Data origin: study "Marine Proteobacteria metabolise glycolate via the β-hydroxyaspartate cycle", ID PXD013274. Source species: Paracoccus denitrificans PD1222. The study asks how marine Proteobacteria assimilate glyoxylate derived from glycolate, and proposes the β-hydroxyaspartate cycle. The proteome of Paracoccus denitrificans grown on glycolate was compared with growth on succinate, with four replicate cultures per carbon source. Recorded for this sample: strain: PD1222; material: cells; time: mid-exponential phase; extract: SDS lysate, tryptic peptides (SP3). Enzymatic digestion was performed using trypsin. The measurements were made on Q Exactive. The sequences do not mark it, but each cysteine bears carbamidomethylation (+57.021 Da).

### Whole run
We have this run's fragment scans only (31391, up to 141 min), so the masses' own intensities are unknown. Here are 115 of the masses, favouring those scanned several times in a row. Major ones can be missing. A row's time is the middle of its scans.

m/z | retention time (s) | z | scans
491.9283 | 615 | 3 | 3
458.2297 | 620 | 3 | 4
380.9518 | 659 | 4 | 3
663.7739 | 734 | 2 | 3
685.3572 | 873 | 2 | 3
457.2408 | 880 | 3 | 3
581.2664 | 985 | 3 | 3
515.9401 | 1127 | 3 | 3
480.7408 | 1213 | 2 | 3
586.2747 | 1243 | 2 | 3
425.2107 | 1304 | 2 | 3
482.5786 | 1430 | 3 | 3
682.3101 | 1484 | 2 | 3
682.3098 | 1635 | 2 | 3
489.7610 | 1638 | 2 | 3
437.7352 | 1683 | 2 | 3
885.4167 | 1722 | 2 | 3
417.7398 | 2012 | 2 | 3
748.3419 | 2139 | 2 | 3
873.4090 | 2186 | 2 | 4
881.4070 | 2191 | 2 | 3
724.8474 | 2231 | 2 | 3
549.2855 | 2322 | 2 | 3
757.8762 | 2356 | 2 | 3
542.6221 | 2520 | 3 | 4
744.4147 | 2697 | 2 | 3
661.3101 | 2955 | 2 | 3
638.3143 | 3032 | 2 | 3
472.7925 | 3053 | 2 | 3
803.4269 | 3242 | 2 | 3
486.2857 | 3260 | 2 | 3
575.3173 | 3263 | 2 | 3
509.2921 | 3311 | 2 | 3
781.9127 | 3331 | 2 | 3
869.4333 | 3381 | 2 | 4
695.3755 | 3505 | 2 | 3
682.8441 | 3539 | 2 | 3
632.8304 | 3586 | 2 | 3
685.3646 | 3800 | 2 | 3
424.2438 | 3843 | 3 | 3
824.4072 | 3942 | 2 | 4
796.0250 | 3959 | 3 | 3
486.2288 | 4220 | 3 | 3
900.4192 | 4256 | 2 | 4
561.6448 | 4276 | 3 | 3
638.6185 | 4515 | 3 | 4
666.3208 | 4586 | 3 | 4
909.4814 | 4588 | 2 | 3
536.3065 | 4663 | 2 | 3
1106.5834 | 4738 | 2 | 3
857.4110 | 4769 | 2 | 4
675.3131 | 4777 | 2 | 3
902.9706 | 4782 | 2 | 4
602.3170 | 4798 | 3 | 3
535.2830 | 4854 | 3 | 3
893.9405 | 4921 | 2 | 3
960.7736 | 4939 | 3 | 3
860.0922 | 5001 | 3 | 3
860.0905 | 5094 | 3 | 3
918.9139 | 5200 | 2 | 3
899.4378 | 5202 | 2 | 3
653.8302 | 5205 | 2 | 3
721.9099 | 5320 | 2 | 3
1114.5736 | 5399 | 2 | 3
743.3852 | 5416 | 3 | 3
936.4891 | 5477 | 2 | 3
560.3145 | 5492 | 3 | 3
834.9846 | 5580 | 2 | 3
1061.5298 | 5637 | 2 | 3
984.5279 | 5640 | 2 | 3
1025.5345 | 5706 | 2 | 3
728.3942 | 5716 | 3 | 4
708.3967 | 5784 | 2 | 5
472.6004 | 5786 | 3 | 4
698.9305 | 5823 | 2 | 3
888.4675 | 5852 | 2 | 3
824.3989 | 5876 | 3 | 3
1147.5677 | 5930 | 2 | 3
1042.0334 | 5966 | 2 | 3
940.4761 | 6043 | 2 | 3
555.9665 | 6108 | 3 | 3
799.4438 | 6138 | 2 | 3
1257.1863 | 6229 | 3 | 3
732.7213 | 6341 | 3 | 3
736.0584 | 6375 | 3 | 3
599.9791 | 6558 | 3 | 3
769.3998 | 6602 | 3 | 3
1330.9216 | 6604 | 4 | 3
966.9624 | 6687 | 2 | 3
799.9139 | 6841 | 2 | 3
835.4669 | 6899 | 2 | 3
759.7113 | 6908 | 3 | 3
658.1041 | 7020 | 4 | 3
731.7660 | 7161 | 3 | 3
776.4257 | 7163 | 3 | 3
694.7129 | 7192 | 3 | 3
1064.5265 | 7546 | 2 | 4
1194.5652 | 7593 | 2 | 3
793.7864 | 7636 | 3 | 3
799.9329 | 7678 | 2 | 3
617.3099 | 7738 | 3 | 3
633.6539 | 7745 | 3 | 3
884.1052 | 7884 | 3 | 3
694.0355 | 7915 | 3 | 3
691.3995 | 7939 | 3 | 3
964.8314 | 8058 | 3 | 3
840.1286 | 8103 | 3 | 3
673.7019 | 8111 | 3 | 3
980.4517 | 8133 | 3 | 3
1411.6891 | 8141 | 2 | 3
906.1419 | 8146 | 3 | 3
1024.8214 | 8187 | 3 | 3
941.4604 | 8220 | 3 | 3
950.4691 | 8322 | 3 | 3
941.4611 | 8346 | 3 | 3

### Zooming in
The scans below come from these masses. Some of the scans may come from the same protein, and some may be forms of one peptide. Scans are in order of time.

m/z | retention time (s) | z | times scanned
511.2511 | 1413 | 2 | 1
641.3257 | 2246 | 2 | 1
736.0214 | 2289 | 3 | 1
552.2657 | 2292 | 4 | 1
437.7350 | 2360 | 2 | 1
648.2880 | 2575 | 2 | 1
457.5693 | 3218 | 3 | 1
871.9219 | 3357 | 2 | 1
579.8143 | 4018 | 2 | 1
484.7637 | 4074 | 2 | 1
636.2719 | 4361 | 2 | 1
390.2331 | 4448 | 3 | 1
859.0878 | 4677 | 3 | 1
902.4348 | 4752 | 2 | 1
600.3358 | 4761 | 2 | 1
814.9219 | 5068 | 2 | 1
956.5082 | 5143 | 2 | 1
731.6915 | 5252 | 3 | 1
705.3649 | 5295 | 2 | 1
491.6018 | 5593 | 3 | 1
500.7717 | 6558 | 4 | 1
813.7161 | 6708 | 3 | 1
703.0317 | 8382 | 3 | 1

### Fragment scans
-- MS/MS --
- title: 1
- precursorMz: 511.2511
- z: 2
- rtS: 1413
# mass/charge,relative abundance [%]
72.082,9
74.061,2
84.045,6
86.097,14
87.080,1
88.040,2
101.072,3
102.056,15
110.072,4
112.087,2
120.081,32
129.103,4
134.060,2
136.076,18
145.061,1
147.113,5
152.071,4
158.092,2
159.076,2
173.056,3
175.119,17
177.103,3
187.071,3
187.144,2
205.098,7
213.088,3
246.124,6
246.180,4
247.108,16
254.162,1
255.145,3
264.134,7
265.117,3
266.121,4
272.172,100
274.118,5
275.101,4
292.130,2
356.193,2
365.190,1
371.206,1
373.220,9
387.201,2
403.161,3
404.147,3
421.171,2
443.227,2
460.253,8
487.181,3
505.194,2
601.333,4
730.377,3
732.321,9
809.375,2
Rank 1: QYETIDPR
Confidence: 99%
Competing matches: none found
Protein: Hypotaurine/taurine--pyruvate aminotransferase (hpa/tpa, A1B9Z3)
Peak assignments: imm(T) at 74.06, imm(E-H2O) at 84.05, imm(L/I) at 86.10, imm(D) at 88.04, a1 at 101.07, imm(E) at 102.06, imm(R-NH3) at 112.09, imm(Y) at 136.08, y1-NH3 at 158.09, y1 at 175.12, int(DP) at 213.09, y2-H2O at 254.16, y2-NH3 at 255.15, a2 at 264.13, y2 at 272.17, b2-H2O at 274.12, b2-NH3 at 275.10, b2 at 292.13, y3 at 387.20, b3-H2O at 403.16, b3-NH3 at 404.15, b3 at 421.17, b4-NH3 at 505.19, y5 at 601.33, y6 at 730.38, b6-H2O at 732.32

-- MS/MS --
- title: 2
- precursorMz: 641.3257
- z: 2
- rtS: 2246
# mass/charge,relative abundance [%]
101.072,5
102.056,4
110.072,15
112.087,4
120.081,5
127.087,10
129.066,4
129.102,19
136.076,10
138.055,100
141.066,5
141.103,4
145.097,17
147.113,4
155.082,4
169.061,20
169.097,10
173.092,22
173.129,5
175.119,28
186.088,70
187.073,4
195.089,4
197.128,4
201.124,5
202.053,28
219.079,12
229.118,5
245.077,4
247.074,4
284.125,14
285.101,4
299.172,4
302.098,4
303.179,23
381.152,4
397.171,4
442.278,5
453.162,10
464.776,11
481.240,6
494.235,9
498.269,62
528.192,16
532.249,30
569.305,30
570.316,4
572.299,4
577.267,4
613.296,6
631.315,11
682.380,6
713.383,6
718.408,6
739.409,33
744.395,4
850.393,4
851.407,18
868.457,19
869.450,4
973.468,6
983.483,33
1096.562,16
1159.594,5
Rank 1: GQIDEGLAPPER
Confidence: 99%
Competing matches: none found
Protein: DNA helicase RecQ (Pden_2656, A1B5E9)
Peak assignments: imm(Q) at 101.07, imm(E) at 102.06, imm(R-NH3) at 112.09, b2-NH3 at 169.06, y1 at 175.12, b2 at 186.09, b3 at 299.17, int(DEG) at 302.10, b4-NH3 at 397.17, y4-NH3 at 481.24, y4 at 498.27, y5 at 569.31, y7 at 739.41, y8 at 868.46, y9 at 983.48, y10 at 1096.56

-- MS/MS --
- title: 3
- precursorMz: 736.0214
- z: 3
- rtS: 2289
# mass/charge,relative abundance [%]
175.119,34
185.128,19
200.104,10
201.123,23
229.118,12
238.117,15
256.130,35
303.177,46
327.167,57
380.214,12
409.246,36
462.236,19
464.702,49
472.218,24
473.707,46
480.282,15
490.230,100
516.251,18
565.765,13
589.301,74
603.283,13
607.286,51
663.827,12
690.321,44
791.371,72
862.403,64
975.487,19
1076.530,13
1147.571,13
Rank 1: DRDYHGTTIATLATSGQDQR
Confidence: 99%
Competing matches: none found
Protein: Hypotaurine/taurine--pyruvate aminotransferase (hpa/tpa, A1B9Z3)
Peak assignments: y1 at 175.12, int(IA) at 185.13, y2 at 303.18, b8-H2O(2+) at 464.70, b8(2+) at 473.71, b10(2+) at 565.77, y5 at 603.28, b11-H2O(2+) at 607.29, b12-H2O(2+) at 663.83, y6 at 690.32, y7 at 791.37, y8 at 862.40, y9 at 975.49, y10 at 1076.53, y11 at 1147.57

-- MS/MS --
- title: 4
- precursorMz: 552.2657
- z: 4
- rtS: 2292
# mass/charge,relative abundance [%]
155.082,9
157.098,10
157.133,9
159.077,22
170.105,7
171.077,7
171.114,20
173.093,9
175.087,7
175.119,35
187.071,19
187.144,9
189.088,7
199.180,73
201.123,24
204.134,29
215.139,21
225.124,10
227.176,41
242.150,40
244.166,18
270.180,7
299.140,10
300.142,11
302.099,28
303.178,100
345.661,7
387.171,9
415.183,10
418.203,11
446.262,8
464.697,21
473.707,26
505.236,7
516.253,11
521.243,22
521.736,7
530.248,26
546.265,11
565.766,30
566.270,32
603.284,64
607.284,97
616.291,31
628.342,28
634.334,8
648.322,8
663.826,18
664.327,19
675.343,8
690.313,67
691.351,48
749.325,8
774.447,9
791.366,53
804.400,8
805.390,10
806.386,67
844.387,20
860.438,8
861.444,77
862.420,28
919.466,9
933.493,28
The same neutral mass as scan 3, at another charge and at about the same time. Shared peaks include that scan's b8(2+), b10(2+), y1, y2, y5, y6 and y7.
Rank 1: DRDYHGTTIATLATSGQDQR
Confidence: 99%
Competing matches: none found
Protein: Hypotaurine/taurine--pyruvate aminotransferase (hpa/tpa, A1B9Z3)
Peak assignments: int(AT-H2O) at 155.08, int(GT) at 159.08, int(TS-H2O) at 171.08, int(AT) at 173.09, y1 at 175.12, int(TI-CO) at 187.14, int(TS) at 189.09, int(TI) at 215.14, y2 at 303.18, y6(2+) at 345.66, y3 at 418.20, b8-H2O(2+) at 464.70, b8(2+) at 473.71, b9-H2O(2+) at 521.24, b9-NH3(2+) at 521.74, b9(2+) at 530.25, y4 at 546.27, b10(2+) at 565.77, b10(2+) M+1 at 566.27, y5 at 603.28, b11-H2O(2+) at 607.28, b11(2+) at 616.29, b12-H2O(2+) at 663.83, b12-H2O(2+) M+1 at 664.33, y6 at 690.31, y7 at 791.37, y8-H2O at 844.39

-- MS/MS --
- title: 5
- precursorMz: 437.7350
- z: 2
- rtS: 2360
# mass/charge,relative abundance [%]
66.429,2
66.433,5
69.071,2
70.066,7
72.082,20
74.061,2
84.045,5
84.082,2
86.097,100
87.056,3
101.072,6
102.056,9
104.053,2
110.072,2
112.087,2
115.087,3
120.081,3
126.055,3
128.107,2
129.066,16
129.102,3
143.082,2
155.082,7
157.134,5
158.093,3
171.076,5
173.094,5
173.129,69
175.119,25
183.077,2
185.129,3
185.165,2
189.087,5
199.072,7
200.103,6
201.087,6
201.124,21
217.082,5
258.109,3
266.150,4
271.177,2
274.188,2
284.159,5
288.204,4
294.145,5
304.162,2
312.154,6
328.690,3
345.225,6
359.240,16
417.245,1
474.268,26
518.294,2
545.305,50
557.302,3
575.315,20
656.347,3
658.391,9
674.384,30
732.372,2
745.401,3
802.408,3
Rank 1: ESIADAIR
Confidence: 99%
Competing matches: none found
Protein: Hypotaurine/taurine--pyruvate aminotransferase (hpa/tpa, A1B9Z3)
Peak assignments: imm(E-H2O) at 84.05, imm(L/I) at 86.10, a1 at 102.06, imm(R-NH3) at 112.09, int(IA-CO) at 157.13, y1-NH3 at 158.09, int(SI-CO) at 173.13, y1 at 175.12, int(IA) at 185.13, a2 at 189.09, b2-H2O at 199.07, int(SI) at 201.12, b2 at 217.08, int(ADA) at 258.11, y2-NH3 at 271.18, y2 at 288.20, b3-H2O at 312.15, y3 at 359.24, y4 at 474.27, y5 at 545.31, y6 at 658.39

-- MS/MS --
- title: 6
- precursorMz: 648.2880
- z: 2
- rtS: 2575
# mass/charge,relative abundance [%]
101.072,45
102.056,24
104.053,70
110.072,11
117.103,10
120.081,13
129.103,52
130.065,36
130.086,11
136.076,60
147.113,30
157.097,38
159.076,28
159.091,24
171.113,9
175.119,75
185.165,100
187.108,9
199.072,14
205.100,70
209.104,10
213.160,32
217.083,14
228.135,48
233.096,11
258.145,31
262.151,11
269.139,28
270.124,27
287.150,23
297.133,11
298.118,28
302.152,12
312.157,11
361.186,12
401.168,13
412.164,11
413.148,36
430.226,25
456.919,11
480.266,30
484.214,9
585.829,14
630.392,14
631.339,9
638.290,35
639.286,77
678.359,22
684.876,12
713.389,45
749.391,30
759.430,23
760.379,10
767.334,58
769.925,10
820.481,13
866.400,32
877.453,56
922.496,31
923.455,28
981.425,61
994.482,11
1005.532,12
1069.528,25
Rank 1: QWDVENYGER
Confidence: 99%
Competing matches: none found
Protein: Hypotaurine/taurine--pyruvate aminotransferase (hpa/tpa, A1B9Z3)
Peak assignments: a1 at 101.07, imm(E) at 102.06, imm(Y) at 136.08, imm(W) at 159.09, y1 at 175.12, a2 at 287.15, b2-H2O at 297.13, b2-NH3 at 298.12, y3 at 361.19, b3-H2O at 412.16, b3-NH3 at 413.15, y5 at 638.29, prec-H2O(2+) at 639.29, y6 at 767.33, y7 at 866.40, y8 at 981.43

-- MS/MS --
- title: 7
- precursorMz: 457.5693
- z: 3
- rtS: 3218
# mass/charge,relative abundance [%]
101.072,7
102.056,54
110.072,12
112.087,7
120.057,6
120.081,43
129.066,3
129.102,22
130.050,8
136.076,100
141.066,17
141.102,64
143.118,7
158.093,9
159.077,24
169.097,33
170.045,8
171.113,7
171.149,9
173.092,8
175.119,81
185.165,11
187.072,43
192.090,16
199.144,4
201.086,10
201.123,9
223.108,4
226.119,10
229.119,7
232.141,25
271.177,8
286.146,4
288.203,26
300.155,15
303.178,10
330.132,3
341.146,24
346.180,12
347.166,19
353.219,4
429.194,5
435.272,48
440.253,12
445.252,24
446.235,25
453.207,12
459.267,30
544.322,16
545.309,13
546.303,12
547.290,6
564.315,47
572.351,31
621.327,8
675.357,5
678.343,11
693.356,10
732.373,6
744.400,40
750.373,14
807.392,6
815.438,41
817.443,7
Rank 1: KLESYGEEFLR
Confidence: 99%
Competing matches: none found
Protein: DNA helicase RecQ (Pden_2656, A1B5E9)
Peak assignments: imm(E) at 102.06, imm(R-NH3) at 112.09, imm(F) at 120.08, imm(Y) at 136.08, y1-NH3 at 158.09, y1 at 175.12, y2-NH3 at 271.18, y2 at 288.20, b3-H2O at 353.22, y3 at 435.27, b4-H2O at 440.25, y4-H2O at 546.30, y4-NH3 at 547.29, y4 at 564.32, b5 at 621.33, b6 at 678.34, y5 at 693.36, y6-H2O at 732.37, y6 at 750.37, b7 at 807.39

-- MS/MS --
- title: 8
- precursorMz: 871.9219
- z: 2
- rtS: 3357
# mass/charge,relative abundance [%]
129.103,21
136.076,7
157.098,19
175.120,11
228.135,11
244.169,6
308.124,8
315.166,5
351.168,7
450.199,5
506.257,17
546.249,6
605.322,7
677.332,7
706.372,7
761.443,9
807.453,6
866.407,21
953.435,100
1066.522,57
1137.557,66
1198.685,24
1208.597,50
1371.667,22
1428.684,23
Rank 1: GVASGYAAISCTVTTER
Confidence: 99%
Competing matches: none found
Protein: Hypotaurine/taurine--pyruvate aminotransferase (hpa/tpa, A1B9Z3)
Peak assignments: a2 at 129.10, imm(Y) at 136.08, b2 at 157.10, y1 at 175.12, b3 at 228.14, int(SGY) at 308.12, b4 at 315.17, y4 at 506.26, y5 at 605.32, b8 at 677.33, y6 at 706.37, y7 at 866.41, y8 at 953.44, y9 at 1066.52, y10 at 1137.56, y11 at 1208.60, y12 at 1371.67, y13 at 1428.68

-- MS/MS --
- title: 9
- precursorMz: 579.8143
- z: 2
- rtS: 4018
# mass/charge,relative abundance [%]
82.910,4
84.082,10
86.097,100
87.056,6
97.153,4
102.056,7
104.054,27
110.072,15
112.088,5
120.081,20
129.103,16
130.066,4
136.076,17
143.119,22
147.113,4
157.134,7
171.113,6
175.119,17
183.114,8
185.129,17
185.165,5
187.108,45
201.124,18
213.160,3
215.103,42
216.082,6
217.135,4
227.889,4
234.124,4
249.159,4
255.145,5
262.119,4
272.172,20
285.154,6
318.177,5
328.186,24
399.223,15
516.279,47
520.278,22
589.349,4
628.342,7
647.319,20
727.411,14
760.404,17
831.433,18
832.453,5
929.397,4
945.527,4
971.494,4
Rank 1: DVLAIMPTGGGK
Confidence: 99%
Competing matches: none found
Protein: DNA helicase RecQ (Pden_2656, A1B5E9)
Peak assignments: imm(K-NH3) at 84.08, imm(L/I) at 86.10, imm(M) at 104.05, y1-H2O at 129.10, y1 at 147.11, int(LA-CO) at 157.13, int(LA) at 185.13, int(VL-CO) at 185.17, a2 at 187.11, int(VL) at 213.16, b2 at 215.10, y4 at 318.18, b3 at 328.19, b4 at 399.22, y6 at 516.28, y7 at 647.32, y8 at 760.40, y9 at 831.43

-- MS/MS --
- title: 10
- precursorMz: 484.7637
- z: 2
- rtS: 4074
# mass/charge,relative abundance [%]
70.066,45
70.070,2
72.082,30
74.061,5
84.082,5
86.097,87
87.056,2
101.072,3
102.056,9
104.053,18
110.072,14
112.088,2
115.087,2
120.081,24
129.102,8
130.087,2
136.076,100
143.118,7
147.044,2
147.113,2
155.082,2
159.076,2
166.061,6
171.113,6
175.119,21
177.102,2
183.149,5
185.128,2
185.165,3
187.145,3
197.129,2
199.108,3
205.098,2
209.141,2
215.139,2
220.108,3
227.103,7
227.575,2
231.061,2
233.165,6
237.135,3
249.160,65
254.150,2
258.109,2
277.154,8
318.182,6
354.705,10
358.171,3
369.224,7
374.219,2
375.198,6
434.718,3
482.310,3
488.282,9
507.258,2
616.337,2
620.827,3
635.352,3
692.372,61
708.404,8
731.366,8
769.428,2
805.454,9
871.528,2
Rank 1: YLGFLAER
Confidence: 99%
Competing matches: none found
Protein: DUF4422 domain-containing protein (Pden_5041, A1BC57)
Peak assignments: imm(L/I) at 86.10, imm(E) at 102.06, imm(R-NH3) at 112.09, imm(F) at 120.08, imm(Y) at 136.08, int(LG-CO) at 143.12, int(LG) at 171.11, y1 at 175.12, int(GF-CO) at 177.10, int(LA) at 185.13, int(GF) at 205.10, a2 at 249.16, b2 at 277.15, y5(2+) at 318.18, y3-NH3 at 358.17, y3 at 375.20, y4 at 488.28, y5 at 635.35, y6 at 692.37, y7 at 805.45

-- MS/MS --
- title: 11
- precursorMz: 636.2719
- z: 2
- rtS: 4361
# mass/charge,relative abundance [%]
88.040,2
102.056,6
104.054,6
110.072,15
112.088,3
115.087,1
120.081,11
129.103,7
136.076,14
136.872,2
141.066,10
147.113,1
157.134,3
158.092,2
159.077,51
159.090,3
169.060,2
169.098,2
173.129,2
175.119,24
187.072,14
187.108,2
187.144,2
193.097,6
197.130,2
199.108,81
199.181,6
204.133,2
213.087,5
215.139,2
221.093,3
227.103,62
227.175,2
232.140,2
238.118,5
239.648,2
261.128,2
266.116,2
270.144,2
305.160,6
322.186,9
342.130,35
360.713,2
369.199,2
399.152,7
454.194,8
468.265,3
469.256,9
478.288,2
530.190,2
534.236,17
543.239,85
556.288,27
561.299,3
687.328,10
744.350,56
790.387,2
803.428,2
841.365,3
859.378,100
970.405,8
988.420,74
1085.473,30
Rank 1: DAPEDGMSFFR
Confidence: 99%
Competing matches: none found
Protein: Hypotaurine/taurine--pyruvate aminotransferase (hpa/tpa, A1B9Z3)
Peak assignments: a1 at 88.04, imm(E) at 102.06, imm(M) at 104.05, imm(R-NH3) at 112.09, imm(F) at 120.08, y1-NH3 at 158.09, a2 at 159.08, b2-H2O at 169.06, int(AP) at 169.10, y1 at 175.12, b2 at 187.07, int(PE-CO) at 199.11, int(PE) at 227.10, b3-H2O at 266.12, y2-NH3 at 305.16, y2 at 322.19, int(PED) at 342.13, int(PEDG) at 399.15, y3 at 469.26, int(PEDGM) at 530.19, y9-H2O(2+) at 534.24, y9(2+) at 543.24, y4 at 556.29, y5 at 687.33, y6 at 744.35, y7-H2O at 841.37, y7 at 859.38, y8-H2O at 970.41, y8 at 988.42, y9 at 1085.47

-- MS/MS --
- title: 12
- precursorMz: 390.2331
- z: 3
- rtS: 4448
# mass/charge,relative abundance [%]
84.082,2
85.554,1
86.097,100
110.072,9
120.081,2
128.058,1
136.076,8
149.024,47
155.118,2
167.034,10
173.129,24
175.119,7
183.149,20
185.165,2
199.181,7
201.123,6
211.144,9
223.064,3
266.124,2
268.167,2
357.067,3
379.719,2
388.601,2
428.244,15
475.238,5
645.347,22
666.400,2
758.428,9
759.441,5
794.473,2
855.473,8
Rank 1: LSLPLGLHYR
Confidence: 99%
Competing matches: none found
Protein: DUF4422 domain-containing protein (Pden_5041, A1BC57)
Peak assignments: imm(L/I) at 86.10, imm(H) at 110.07, imm(Y) at 136.08, a2 at 173.13, y1 at 175.12, int(LP-CO) at 183.15, b2 at 201.12, int(LP) at 211.14, int(PLG) at 268.17, y6(2+) at 379.72, y7(2+) at 428.24, y3 at 475.24, y5 at 645.35, y6 at 758.43, y7 at 855.47

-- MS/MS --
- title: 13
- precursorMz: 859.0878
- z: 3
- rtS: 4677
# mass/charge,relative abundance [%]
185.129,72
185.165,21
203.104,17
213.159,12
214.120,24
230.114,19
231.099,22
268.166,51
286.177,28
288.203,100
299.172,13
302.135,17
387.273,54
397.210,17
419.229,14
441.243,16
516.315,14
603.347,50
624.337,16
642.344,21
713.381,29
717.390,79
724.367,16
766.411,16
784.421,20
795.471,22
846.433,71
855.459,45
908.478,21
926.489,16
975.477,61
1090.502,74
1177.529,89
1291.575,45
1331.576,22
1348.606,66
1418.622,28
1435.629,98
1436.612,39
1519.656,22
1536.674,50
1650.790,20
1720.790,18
Rank 1: ALTEAGVAAAALTSGNSDEENSEVLR
Confidence: 99%
Competing matches: none found
Protein: DNA helicase RecQ (Pden_2656, A1B5E9)
Peak assignments: b2 at 185.13, int(VL-CO) at 185.17, int(TE-CO) at 203.10, int(VL) at 213.16, int(AAA) at 214.12, int(TE) at 231.10, b3-H2O at 268.17, b3 at 286.18, y2 at 288.20, int(AGVA) at 299.17, int(TEA) at 302.14, y3 at 387.27, b4-H2O at 397.21, y4 at 516.32, y5 at 603.35, b7-H2O at 624.34, b7 at 642.34, b8 at 713.38, y6 at 717.39, b9-H2O at 766.41, b9 at 784.42, y7 at 846.43, b10 at 855.46, b11-H2O at 908.48, b11 at 926.49, y8 at 975.48, y9 at 1090.50, y10 at 1177.53, y11 at 1291.58, y12-NH3 at 1331.58, y12 at 1348.61, y13-NH3 at 1418.62, y13 at 1435.63, y14-NH3 at 1519.66, y14 at 1536.67, y16 at 1720.79

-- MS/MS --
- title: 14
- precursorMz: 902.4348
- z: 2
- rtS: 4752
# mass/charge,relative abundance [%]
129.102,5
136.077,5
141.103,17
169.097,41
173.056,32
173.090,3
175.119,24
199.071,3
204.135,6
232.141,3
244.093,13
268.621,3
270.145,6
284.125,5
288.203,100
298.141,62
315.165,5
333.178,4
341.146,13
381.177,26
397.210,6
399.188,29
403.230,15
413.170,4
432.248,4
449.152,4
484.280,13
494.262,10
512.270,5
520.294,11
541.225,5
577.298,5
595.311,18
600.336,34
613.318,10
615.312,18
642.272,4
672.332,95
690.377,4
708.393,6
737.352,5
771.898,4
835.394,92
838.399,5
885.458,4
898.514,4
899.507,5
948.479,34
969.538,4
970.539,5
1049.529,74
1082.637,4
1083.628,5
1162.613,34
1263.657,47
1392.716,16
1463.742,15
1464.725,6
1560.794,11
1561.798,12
Rank 1: DGAPAETLTLYGPDDIR
Confidence: 90%
Competing matches: none found
Protein: DNA helicase RecQ (Pden_2656, A1B5E9)
Peak assignments: imm(Y) at 136.08, int(AP-CO) at 141.10, int(AP) at 169.10, b2 at 173.06, y1 at 175.12, b3 at 244.09, y2 at 288.20, int(PAE) at 298.14, b4 at 341.15, int(PAET) at 399.19, y3 at 403.23, int(PAETL) at 512.27, b6 at 541.23, int(PAETLT) at 613.32, y5 at 615.31, b7 at 642.27, y6 at 672.33, b8-H2O at 737.35, y14-H2O(2+) at 771.90, y7 at 835.39, b9-H2O at 838.40, y8 at 948.48, y9 at 1049.53, y10 at 1162.61, y11 at 1263.66, y13 at 1463.74, y14 at 1560.79, y14 M+1 at 1561.80

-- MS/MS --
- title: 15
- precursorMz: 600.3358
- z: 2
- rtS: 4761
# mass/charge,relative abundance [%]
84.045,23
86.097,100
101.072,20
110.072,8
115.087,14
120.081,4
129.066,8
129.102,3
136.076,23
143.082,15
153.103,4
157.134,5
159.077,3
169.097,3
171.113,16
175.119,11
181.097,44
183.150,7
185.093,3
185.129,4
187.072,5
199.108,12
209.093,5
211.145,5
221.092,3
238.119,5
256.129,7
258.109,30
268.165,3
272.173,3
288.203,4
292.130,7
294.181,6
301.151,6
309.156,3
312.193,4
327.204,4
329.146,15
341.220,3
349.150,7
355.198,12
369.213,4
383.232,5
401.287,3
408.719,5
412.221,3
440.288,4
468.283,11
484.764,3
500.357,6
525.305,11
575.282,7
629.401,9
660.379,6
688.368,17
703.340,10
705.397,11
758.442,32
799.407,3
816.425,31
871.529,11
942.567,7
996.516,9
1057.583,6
Rank 1: AADAIEEVILR
Confidence: 99%
Competing matches: none found
Protein: Hypotaurine/taurine--pyruvate aminotransferase (hpa/tpa, A1B9Z3)
Peak assignments: imm(E-H2O) at 84.05, imm(L/I) at 86.10, a2 at 115.09, b2 at 143.08, y1 at 175.12, b3 at 258.11, y2 at 288.20, a4 at 301.15, b4 at 329.15, y3 at 401.29, y4 at 500.36, y5 at 629.40, y6 at 758.44, y7 at 871.53, y8 at 942.57, y9 at 1057.58

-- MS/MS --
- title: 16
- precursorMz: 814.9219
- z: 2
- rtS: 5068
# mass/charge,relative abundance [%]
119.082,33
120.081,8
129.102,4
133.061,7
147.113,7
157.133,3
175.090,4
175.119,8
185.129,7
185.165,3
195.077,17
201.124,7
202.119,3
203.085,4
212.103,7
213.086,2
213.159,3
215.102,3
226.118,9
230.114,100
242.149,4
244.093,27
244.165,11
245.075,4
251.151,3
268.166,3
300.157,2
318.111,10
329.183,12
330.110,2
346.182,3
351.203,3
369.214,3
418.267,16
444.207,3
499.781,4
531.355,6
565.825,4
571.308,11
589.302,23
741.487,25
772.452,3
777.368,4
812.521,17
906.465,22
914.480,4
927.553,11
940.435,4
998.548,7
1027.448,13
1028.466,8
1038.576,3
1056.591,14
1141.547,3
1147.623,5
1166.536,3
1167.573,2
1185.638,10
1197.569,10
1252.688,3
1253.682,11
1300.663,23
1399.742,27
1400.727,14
Rank 1: TQVDEEDAPLLSALK
Confidence: 99%
Competing matches: none found
Protein: DNA helicase RecQ (Pden_2656, A1B5E9)
Peak assignments: y1-H2O at 129.10, y1 at 147.11, int(AL-CO) at 157.13, int(AL) at 185.13, int(LS) at 201.12, a2 at 202.12, b2-H2O at 212.10, b2-NH3 at 213.09, int(VD) at 215.10, b2 at 230.11, int(DE) at 245.08, b3 at 329.18, y4 at 418.27, b4 at 444.21, y5 at 531.36, y7 at 741.49, y8 at 812.52, y9 at 927.55, y10-H2O at 1038.58, y10 at 1056.59, y11 at 1185.64, y12 at 1300.66, y13 at 1399.74

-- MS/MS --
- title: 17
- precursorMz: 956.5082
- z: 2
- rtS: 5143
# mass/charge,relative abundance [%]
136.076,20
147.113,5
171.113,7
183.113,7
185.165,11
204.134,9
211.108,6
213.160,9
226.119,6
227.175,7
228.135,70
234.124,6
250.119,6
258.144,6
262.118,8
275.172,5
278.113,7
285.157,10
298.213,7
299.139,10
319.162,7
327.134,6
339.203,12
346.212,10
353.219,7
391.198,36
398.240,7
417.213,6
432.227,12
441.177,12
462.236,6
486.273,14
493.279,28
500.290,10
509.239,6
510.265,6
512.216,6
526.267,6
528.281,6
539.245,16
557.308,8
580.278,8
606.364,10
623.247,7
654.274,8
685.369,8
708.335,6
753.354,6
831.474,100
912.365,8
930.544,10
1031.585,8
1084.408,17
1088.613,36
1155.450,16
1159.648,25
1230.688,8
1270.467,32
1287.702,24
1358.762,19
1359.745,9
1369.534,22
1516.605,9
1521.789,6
Rank 1: LNYYAGAAGTVPGAIFAQK
Confidence: 90%
Competing matches: none found
Protein: Hypotaurine/taurine--pyruvate aminotransferase (hpa/tpa, A1B9Z3)
Peak assignments: imm(Y) at 136.08, y1 at 147.11, b2-NH3 at 211.11, int(PGA) at 226.12, b2 at 228.14, int(NY-CO) at 250.12, y2-NH3 at 258.14, y2 at 275.17, int(NY) at 278.11, int(YY-CO) at 299.14, int(YY) at 327.13, int(PGAI) at 339.20, y3 at 346.21, b3 at 391.20, int(NYY) at 441.18, int(PGAIF) at 486.27, y4 at 493.28, int(NYYA) at 512.22, int(PGAIFA) at 557.31, y5 at 606.36, b7 at 753.35, y8 at 831.47, y9 at 930.54, y10 at 1031.59, y11 at 1088.61, y12 at 1159.65, y13 at 1230.69, y14 at 1287.70
Another precursor seems to contribute: IGLNFVDAGDEEDGYDGK (2+, m/z 957.42): b2 at 171.11, y2 at 204.13, y3 at 319.16, b4 at 398.24, y5 at 539.25, y6 at 654.27, y8 at 912.37, y10 at 1084.41, y11 at 1155.45, y12 at 1270.47, y13 at 1369.53, y14 at 1516.61

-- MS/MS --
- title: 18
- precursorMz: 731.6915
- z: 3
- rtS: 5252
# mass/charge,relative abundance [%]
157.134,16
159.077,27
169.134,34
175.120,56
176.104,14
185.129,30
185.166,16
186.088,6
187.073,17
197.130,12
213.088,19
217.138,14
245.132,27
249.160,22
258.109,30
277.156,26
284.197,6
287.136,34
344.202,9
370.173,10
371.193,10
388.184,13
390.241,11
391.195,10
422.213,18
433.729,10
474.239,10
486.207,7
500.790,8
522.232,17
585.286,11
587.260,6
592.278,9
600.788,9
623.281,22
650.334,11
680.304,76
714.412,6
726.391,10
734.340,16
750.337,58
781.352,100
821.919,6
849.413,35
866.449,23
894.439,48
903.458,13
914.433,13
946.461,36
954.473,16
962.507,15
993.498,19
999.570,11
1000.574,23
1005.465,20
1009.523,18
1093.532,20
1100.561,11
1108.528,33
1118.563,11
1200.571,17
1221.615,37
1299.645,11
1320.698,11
Rank 1: TGQTYGAGHVIDVLTGTMTDR
Confidence: 99%
Competing matches: none found
Protein: DNA helicase RecQ (Pden_2656, A1B5E9)
Peak assignments: b2 at 159.08, y1 at 175.12, int(GQ) at 186.09, b3 at 287.14, b4-H2O at 370.17, b4 at 388.18, y3 at 391.20, y4 at 522.23, b12-NH3(2+) at 592.28, b12(2+) at 600.79, y5 at 623.28, y6 at 680.30, y7 at 781.35, y16(2+) at 821.92, y8 at 894.44, y17(2+) at 903.46, y9 at 993.50, y10 at 1108.53, b12 at 1200.57, y11 at 1221.62, b13 at 1299.65, y12 at 1320.70

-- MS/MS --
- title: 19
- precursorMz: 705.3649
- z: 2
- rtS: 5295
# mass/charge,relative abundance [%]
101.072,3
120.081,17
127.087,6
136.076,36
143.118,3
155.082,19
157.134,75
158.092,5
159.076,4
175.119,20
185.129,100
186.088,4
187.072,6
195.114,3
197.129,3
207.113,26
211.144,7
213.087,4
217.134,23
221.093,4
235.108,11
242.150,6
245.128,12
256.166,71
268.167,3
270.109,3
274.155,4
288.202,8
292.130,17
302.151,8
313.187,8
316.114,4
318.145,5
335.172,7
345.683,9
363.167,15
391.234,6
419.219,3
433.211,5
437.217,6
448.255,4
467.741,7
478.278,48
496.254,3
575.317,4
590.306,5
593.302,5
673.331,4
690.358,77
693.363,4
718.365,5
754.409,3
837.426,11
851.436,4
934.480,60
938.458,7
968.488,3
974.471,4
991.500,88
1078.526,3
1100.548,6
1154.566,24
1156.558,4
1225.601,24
Rank 1: AIAYGPFPDGFVR
Confidence: 99%
Competing matches: none found
Protein: Hypotaurine/taurine--pyruvate aminotransferase (hpa/tpa, A1B9Z3)
Peak assignments: imm(F) at 120.08, int(GP-CO) at 127.09, imm(Y) at 136.08, int(GP) at 155.08, a2 at 157.13, y1-NH3 at 158.09, y1 at 175.12, b2 at 185.13, int(AY-CO) at 207.11, int(PD) at 213.09, int(PF-CO) at 217.13, int(YG) at 221.09, int(AY) at 235.11, int(PF) at 245.13, b3 at 256.17, int(PDG) at 270.11, int(AYG) at 292.13, int(GPF) at 302.15, int(YGP) at 318.15, y6(2+) at 345.68, y7(2+) at 419.22, y8(2+) at 467.74, y4 at 478.28, y9(2+) at 496.25, y5 at 593.30, y6-NH3 at 673.33, y6 at 690.36, y7 at 837.43, y8 at 934.48, y9-NH3 at 974.47, y9 at 991.50, y10 at 1154.57, y11 at 1225.60

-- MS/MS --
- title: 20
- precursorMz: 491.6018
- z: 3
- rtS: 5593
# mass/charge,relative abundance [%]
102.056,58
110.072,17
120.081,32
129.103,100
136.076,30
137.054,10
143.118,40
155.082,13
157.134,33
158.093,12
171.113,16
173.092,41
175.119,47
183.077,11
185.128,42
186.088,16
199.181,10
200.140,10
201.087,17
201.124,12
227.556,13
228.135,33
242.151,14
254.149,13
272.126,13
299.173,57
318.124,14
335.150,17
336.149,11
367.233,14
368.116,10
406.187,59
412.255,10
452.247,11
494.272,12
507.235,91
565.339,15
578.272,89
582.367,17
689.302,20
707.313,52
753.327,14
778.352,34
Rank 1: LNALLGLAEATACR
Confidence: 99%
Competing matches: none found
Protein: DNA helicase RecQ (Pden_2656, A1B5E9)
Peak assignments: imm(E) at 102.06, int(LG-CO) at 143.12, int(AT-H2O) at 155.08, int(AL-CO) at 157.13, y1-NH3 at 158.09, int(LG) at 171.11, int(AT) at 173.09, y1 at 175.12, int(AE-H2O) at 183.08, int(AL) at 185.13, int(NA) at 186.09, a2 at 200.14, int(AE) at 201.09, b2 at 228.14, int(GLA) at 242.15, int(AEA) at 272.13, b3 at 299.17, y2-NH3 at 318.12, y2 at 335.15, y3 at 406.19, b4 at 412.26, y4 at 507.24, b6-NH3 at 565.34, y5 at 578.27, b6 at 582.37, y6-H2O at 689.30, y6 at 707.31, y7 at 778.35

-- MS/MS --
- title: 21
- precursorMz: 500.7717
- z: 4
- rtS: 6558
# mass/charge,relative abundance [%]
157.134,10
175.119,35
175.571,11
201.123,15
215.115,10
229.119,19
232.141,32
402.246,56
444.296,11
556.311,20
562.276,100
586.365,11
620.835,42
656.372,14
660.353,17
Rank 1: KYDILLHIDEVVCGLGR
Confidence: 90%
Competing matches: none found
Protein: Hypotaurine/taurine--pyruvate aminotransferase (hpa/tpa, A1B9Z3)
Peak assignments: y1 at 175.12, int(DI-CO) at 201.12, y2-NH3 at 215.12, int(DI) at 229.12, y2 at 232.14, y4 at 402.25, b9(2+) at 556.31, y5 at 562.28, b10(2+) at 620.84

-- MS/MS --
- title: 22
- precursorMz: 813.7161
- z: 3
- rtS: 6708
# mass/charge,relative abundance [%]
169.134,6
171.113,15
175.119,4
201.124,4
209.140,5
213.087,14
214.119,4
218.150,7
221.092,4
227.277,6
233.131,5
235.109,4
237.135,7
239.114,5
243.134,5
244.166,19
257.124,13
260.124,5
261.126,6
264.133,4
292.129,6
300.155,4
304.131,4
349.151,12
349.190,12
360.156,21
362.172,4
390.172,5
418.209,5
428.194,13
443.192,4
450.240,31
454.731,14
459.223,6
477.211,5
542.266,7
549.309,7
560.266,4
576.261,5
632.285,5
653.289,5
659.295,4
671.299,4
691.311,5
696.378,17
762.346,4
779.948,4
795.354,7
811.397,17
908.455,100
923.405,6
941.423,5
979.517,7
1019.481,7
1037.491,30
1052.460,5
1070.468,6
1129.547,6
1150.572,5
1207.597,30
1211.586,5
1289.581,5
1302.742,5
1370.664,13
Rank 1: TGTWFGYQQYGIEPDFVTMAK
Confidence: 99%
Competing matches: none found
Protein: Hypotaurine/taurine--pyruvate aminotransferase (hpa/tpa, A1B9Z3)
Peak assignments: int(GI) at 171.11, y2-NH3 at 201.12, int(PD) at 213.09, y2 at 218.15, int(GY) at 221.09, int(IE) at 243.13, int(QQ) at 257.12, b3 at 260.12, int(YQ-CO) at 264.13, int(YQ) at 292.13, int(GIE) at 300.16, int(TMA) at 304.13, int(GYQ) at 349.15, y3 at 349.19, int(PDF) at 360.16, int(DFV) at 362.17, b4-H2O at 428.19, y4 at 450.24, y8(2+) at 454.73, int(PDFV) at 459.22, int(GYQQ) at 477.21, y5 at 549.31, b6-H2O at 632.29, int(PDFVTM) at 691.31, y6 at 696.38, b7-H2O at 795.35, y7 at 811.40, y8 at 908.46, b8-H2O at 923.41, b8 at 941.42, y9-H2O at 1019.48, y9 at 1037.49, b9-NH3 at 1052.46, y10 at 1150.57, y11 at 1207.60, b11 at 1289.58, y12 at 1370.66

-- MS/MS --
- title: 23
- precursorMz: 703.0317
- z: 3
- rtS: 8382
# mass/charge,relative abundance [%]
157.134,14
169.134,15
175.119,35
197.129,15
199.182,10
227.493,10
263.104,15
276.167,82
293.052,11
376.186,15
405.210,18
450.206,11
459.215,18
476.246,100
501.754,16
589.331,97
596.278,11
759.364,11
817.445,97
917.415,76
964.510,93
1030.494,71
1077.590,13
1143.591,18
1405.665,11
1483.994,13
Rank 1: PVFDHYSALLFDILAETR
Confidence: 99%
Competing matches: none found
Protein: DUF4422 domain-containing protein (Pden_5041, A1BC57)
Peak assignments: a2 at 169.13, y1 at 175.12, b2 at 197.13, int(FD) at 263.10, y2 at 276.17, int(LFD) at 376.19, y3 at 405.21, b8-H2O(2+) at 450.21, b4 at 459.22, y4 at 476.25, y5 at 589.33, b5 at 596.28, y7 at 817.45, b8 at 917.42, y8 at 964.51, b9 at 1030.49, y9 at 1077.59, b10 at 1143.59, b12 at 1405.67

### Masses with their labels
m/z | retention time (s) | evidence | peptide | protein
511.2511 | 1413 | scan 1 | QYETIDPR | hpa/tpa
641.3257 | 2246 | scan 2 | GQIDEGLAPPER | DNA helicase RecQ (A1B5E9)
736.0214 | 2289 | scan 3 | DRDYHGTTIATLATSGQDQR | hpa/tpa
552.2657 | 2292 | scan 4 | DRDYHGTTIATLATSGQDQR | hpa/tpa
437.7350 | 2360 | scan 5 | ESIADAIR | hpa/tpa
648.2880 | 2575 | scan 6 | QWDVENYGER | hpa/tpa
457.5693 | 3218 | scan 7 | KLESYGEEFLR | DNA helicase RecQ (A1B5E9)
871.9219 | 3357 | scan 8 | GVASGYAAISCTVTTER | hpa/tpa
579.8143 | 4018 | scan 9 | DVLAIMPTGGGK | DNA helicase RecQ (A1B5E9)
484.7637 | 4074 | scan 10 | YLGFLAER | DUF4422 domain-containing protein (A1BC57)
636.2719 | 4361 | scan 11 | DAPEDGMSFFR | hpa/tpa
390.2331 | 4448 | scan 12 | LSLPLGLHYR | DUF4422 domain-containing protein (A1BC57)
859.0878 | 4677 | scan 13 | ALTEAGVAAAALTSGNSDEENSEVLR | DNA helicase RecQ (A1B5E9)
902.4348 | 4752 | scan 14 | DGAPAETLTLYGPDDIR | DNA helicase RecQ (A1B5E9)
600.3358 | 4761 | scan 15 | AADAIEEVILR | hpa/tpa
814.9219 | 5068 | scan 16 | TQVDEEDAPLLSALK | DNA helicase RecQ (A1B5E9)
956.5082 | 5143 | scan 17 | LNYYAGAAGTVPGAIFAQK | hpa/tpa
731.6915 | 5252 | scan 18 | TGQTYGAGHVIDVLTGTMTDR | DNA helicase RecQ (A1B5E9)
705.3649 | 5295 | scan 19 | AIAYGPFPDGFVR | hpa/tpa
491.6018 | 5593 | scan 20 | LNALLGLAEATACR | DNA helicase RecQ (A1B5E9)
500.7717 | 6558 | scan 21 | KYDILLHIDEVVCGLGR | hpa/tpa
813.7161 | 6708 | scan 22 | TGTWFGYQQYGIEPDFVTMAK | hpa/tpa
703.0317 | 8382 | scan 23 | PVFDHYSALLFDILAETR | DUF4422 domain-containing protein (A1BC57)

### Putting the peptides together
- Scans 1, 3, 4, 5, 6, 8, 11, 15, 17, 19, 21 and 22: 11 peptides of Hypotaurine/taurine--pyruvate aminotransferase (hpa/tpa, A1B9Z3). These scans cover residues 30-37, 73-80, 86-104, 151-183, 193-213, 250-304 and 311-321 of its 459 residues.
- Scans 2, 7, 9, 13, 14, 16, 18 and 20: 8 peptides of DNA helicase RecQ (Pden_2656, A1B5E9). These scans cover residues 145-156, 187-212, 433-449, 453-464, 472-485, 529-549, 629-643 and 690-700 of its 790 residues.
- Scans 10, 12 and 23: 3 peptides of DUF4422 domain-containing protein (Pden_5041, A1BC57). These scans cover residues 140-149, 195-212 and 227-234 of its 299 residues.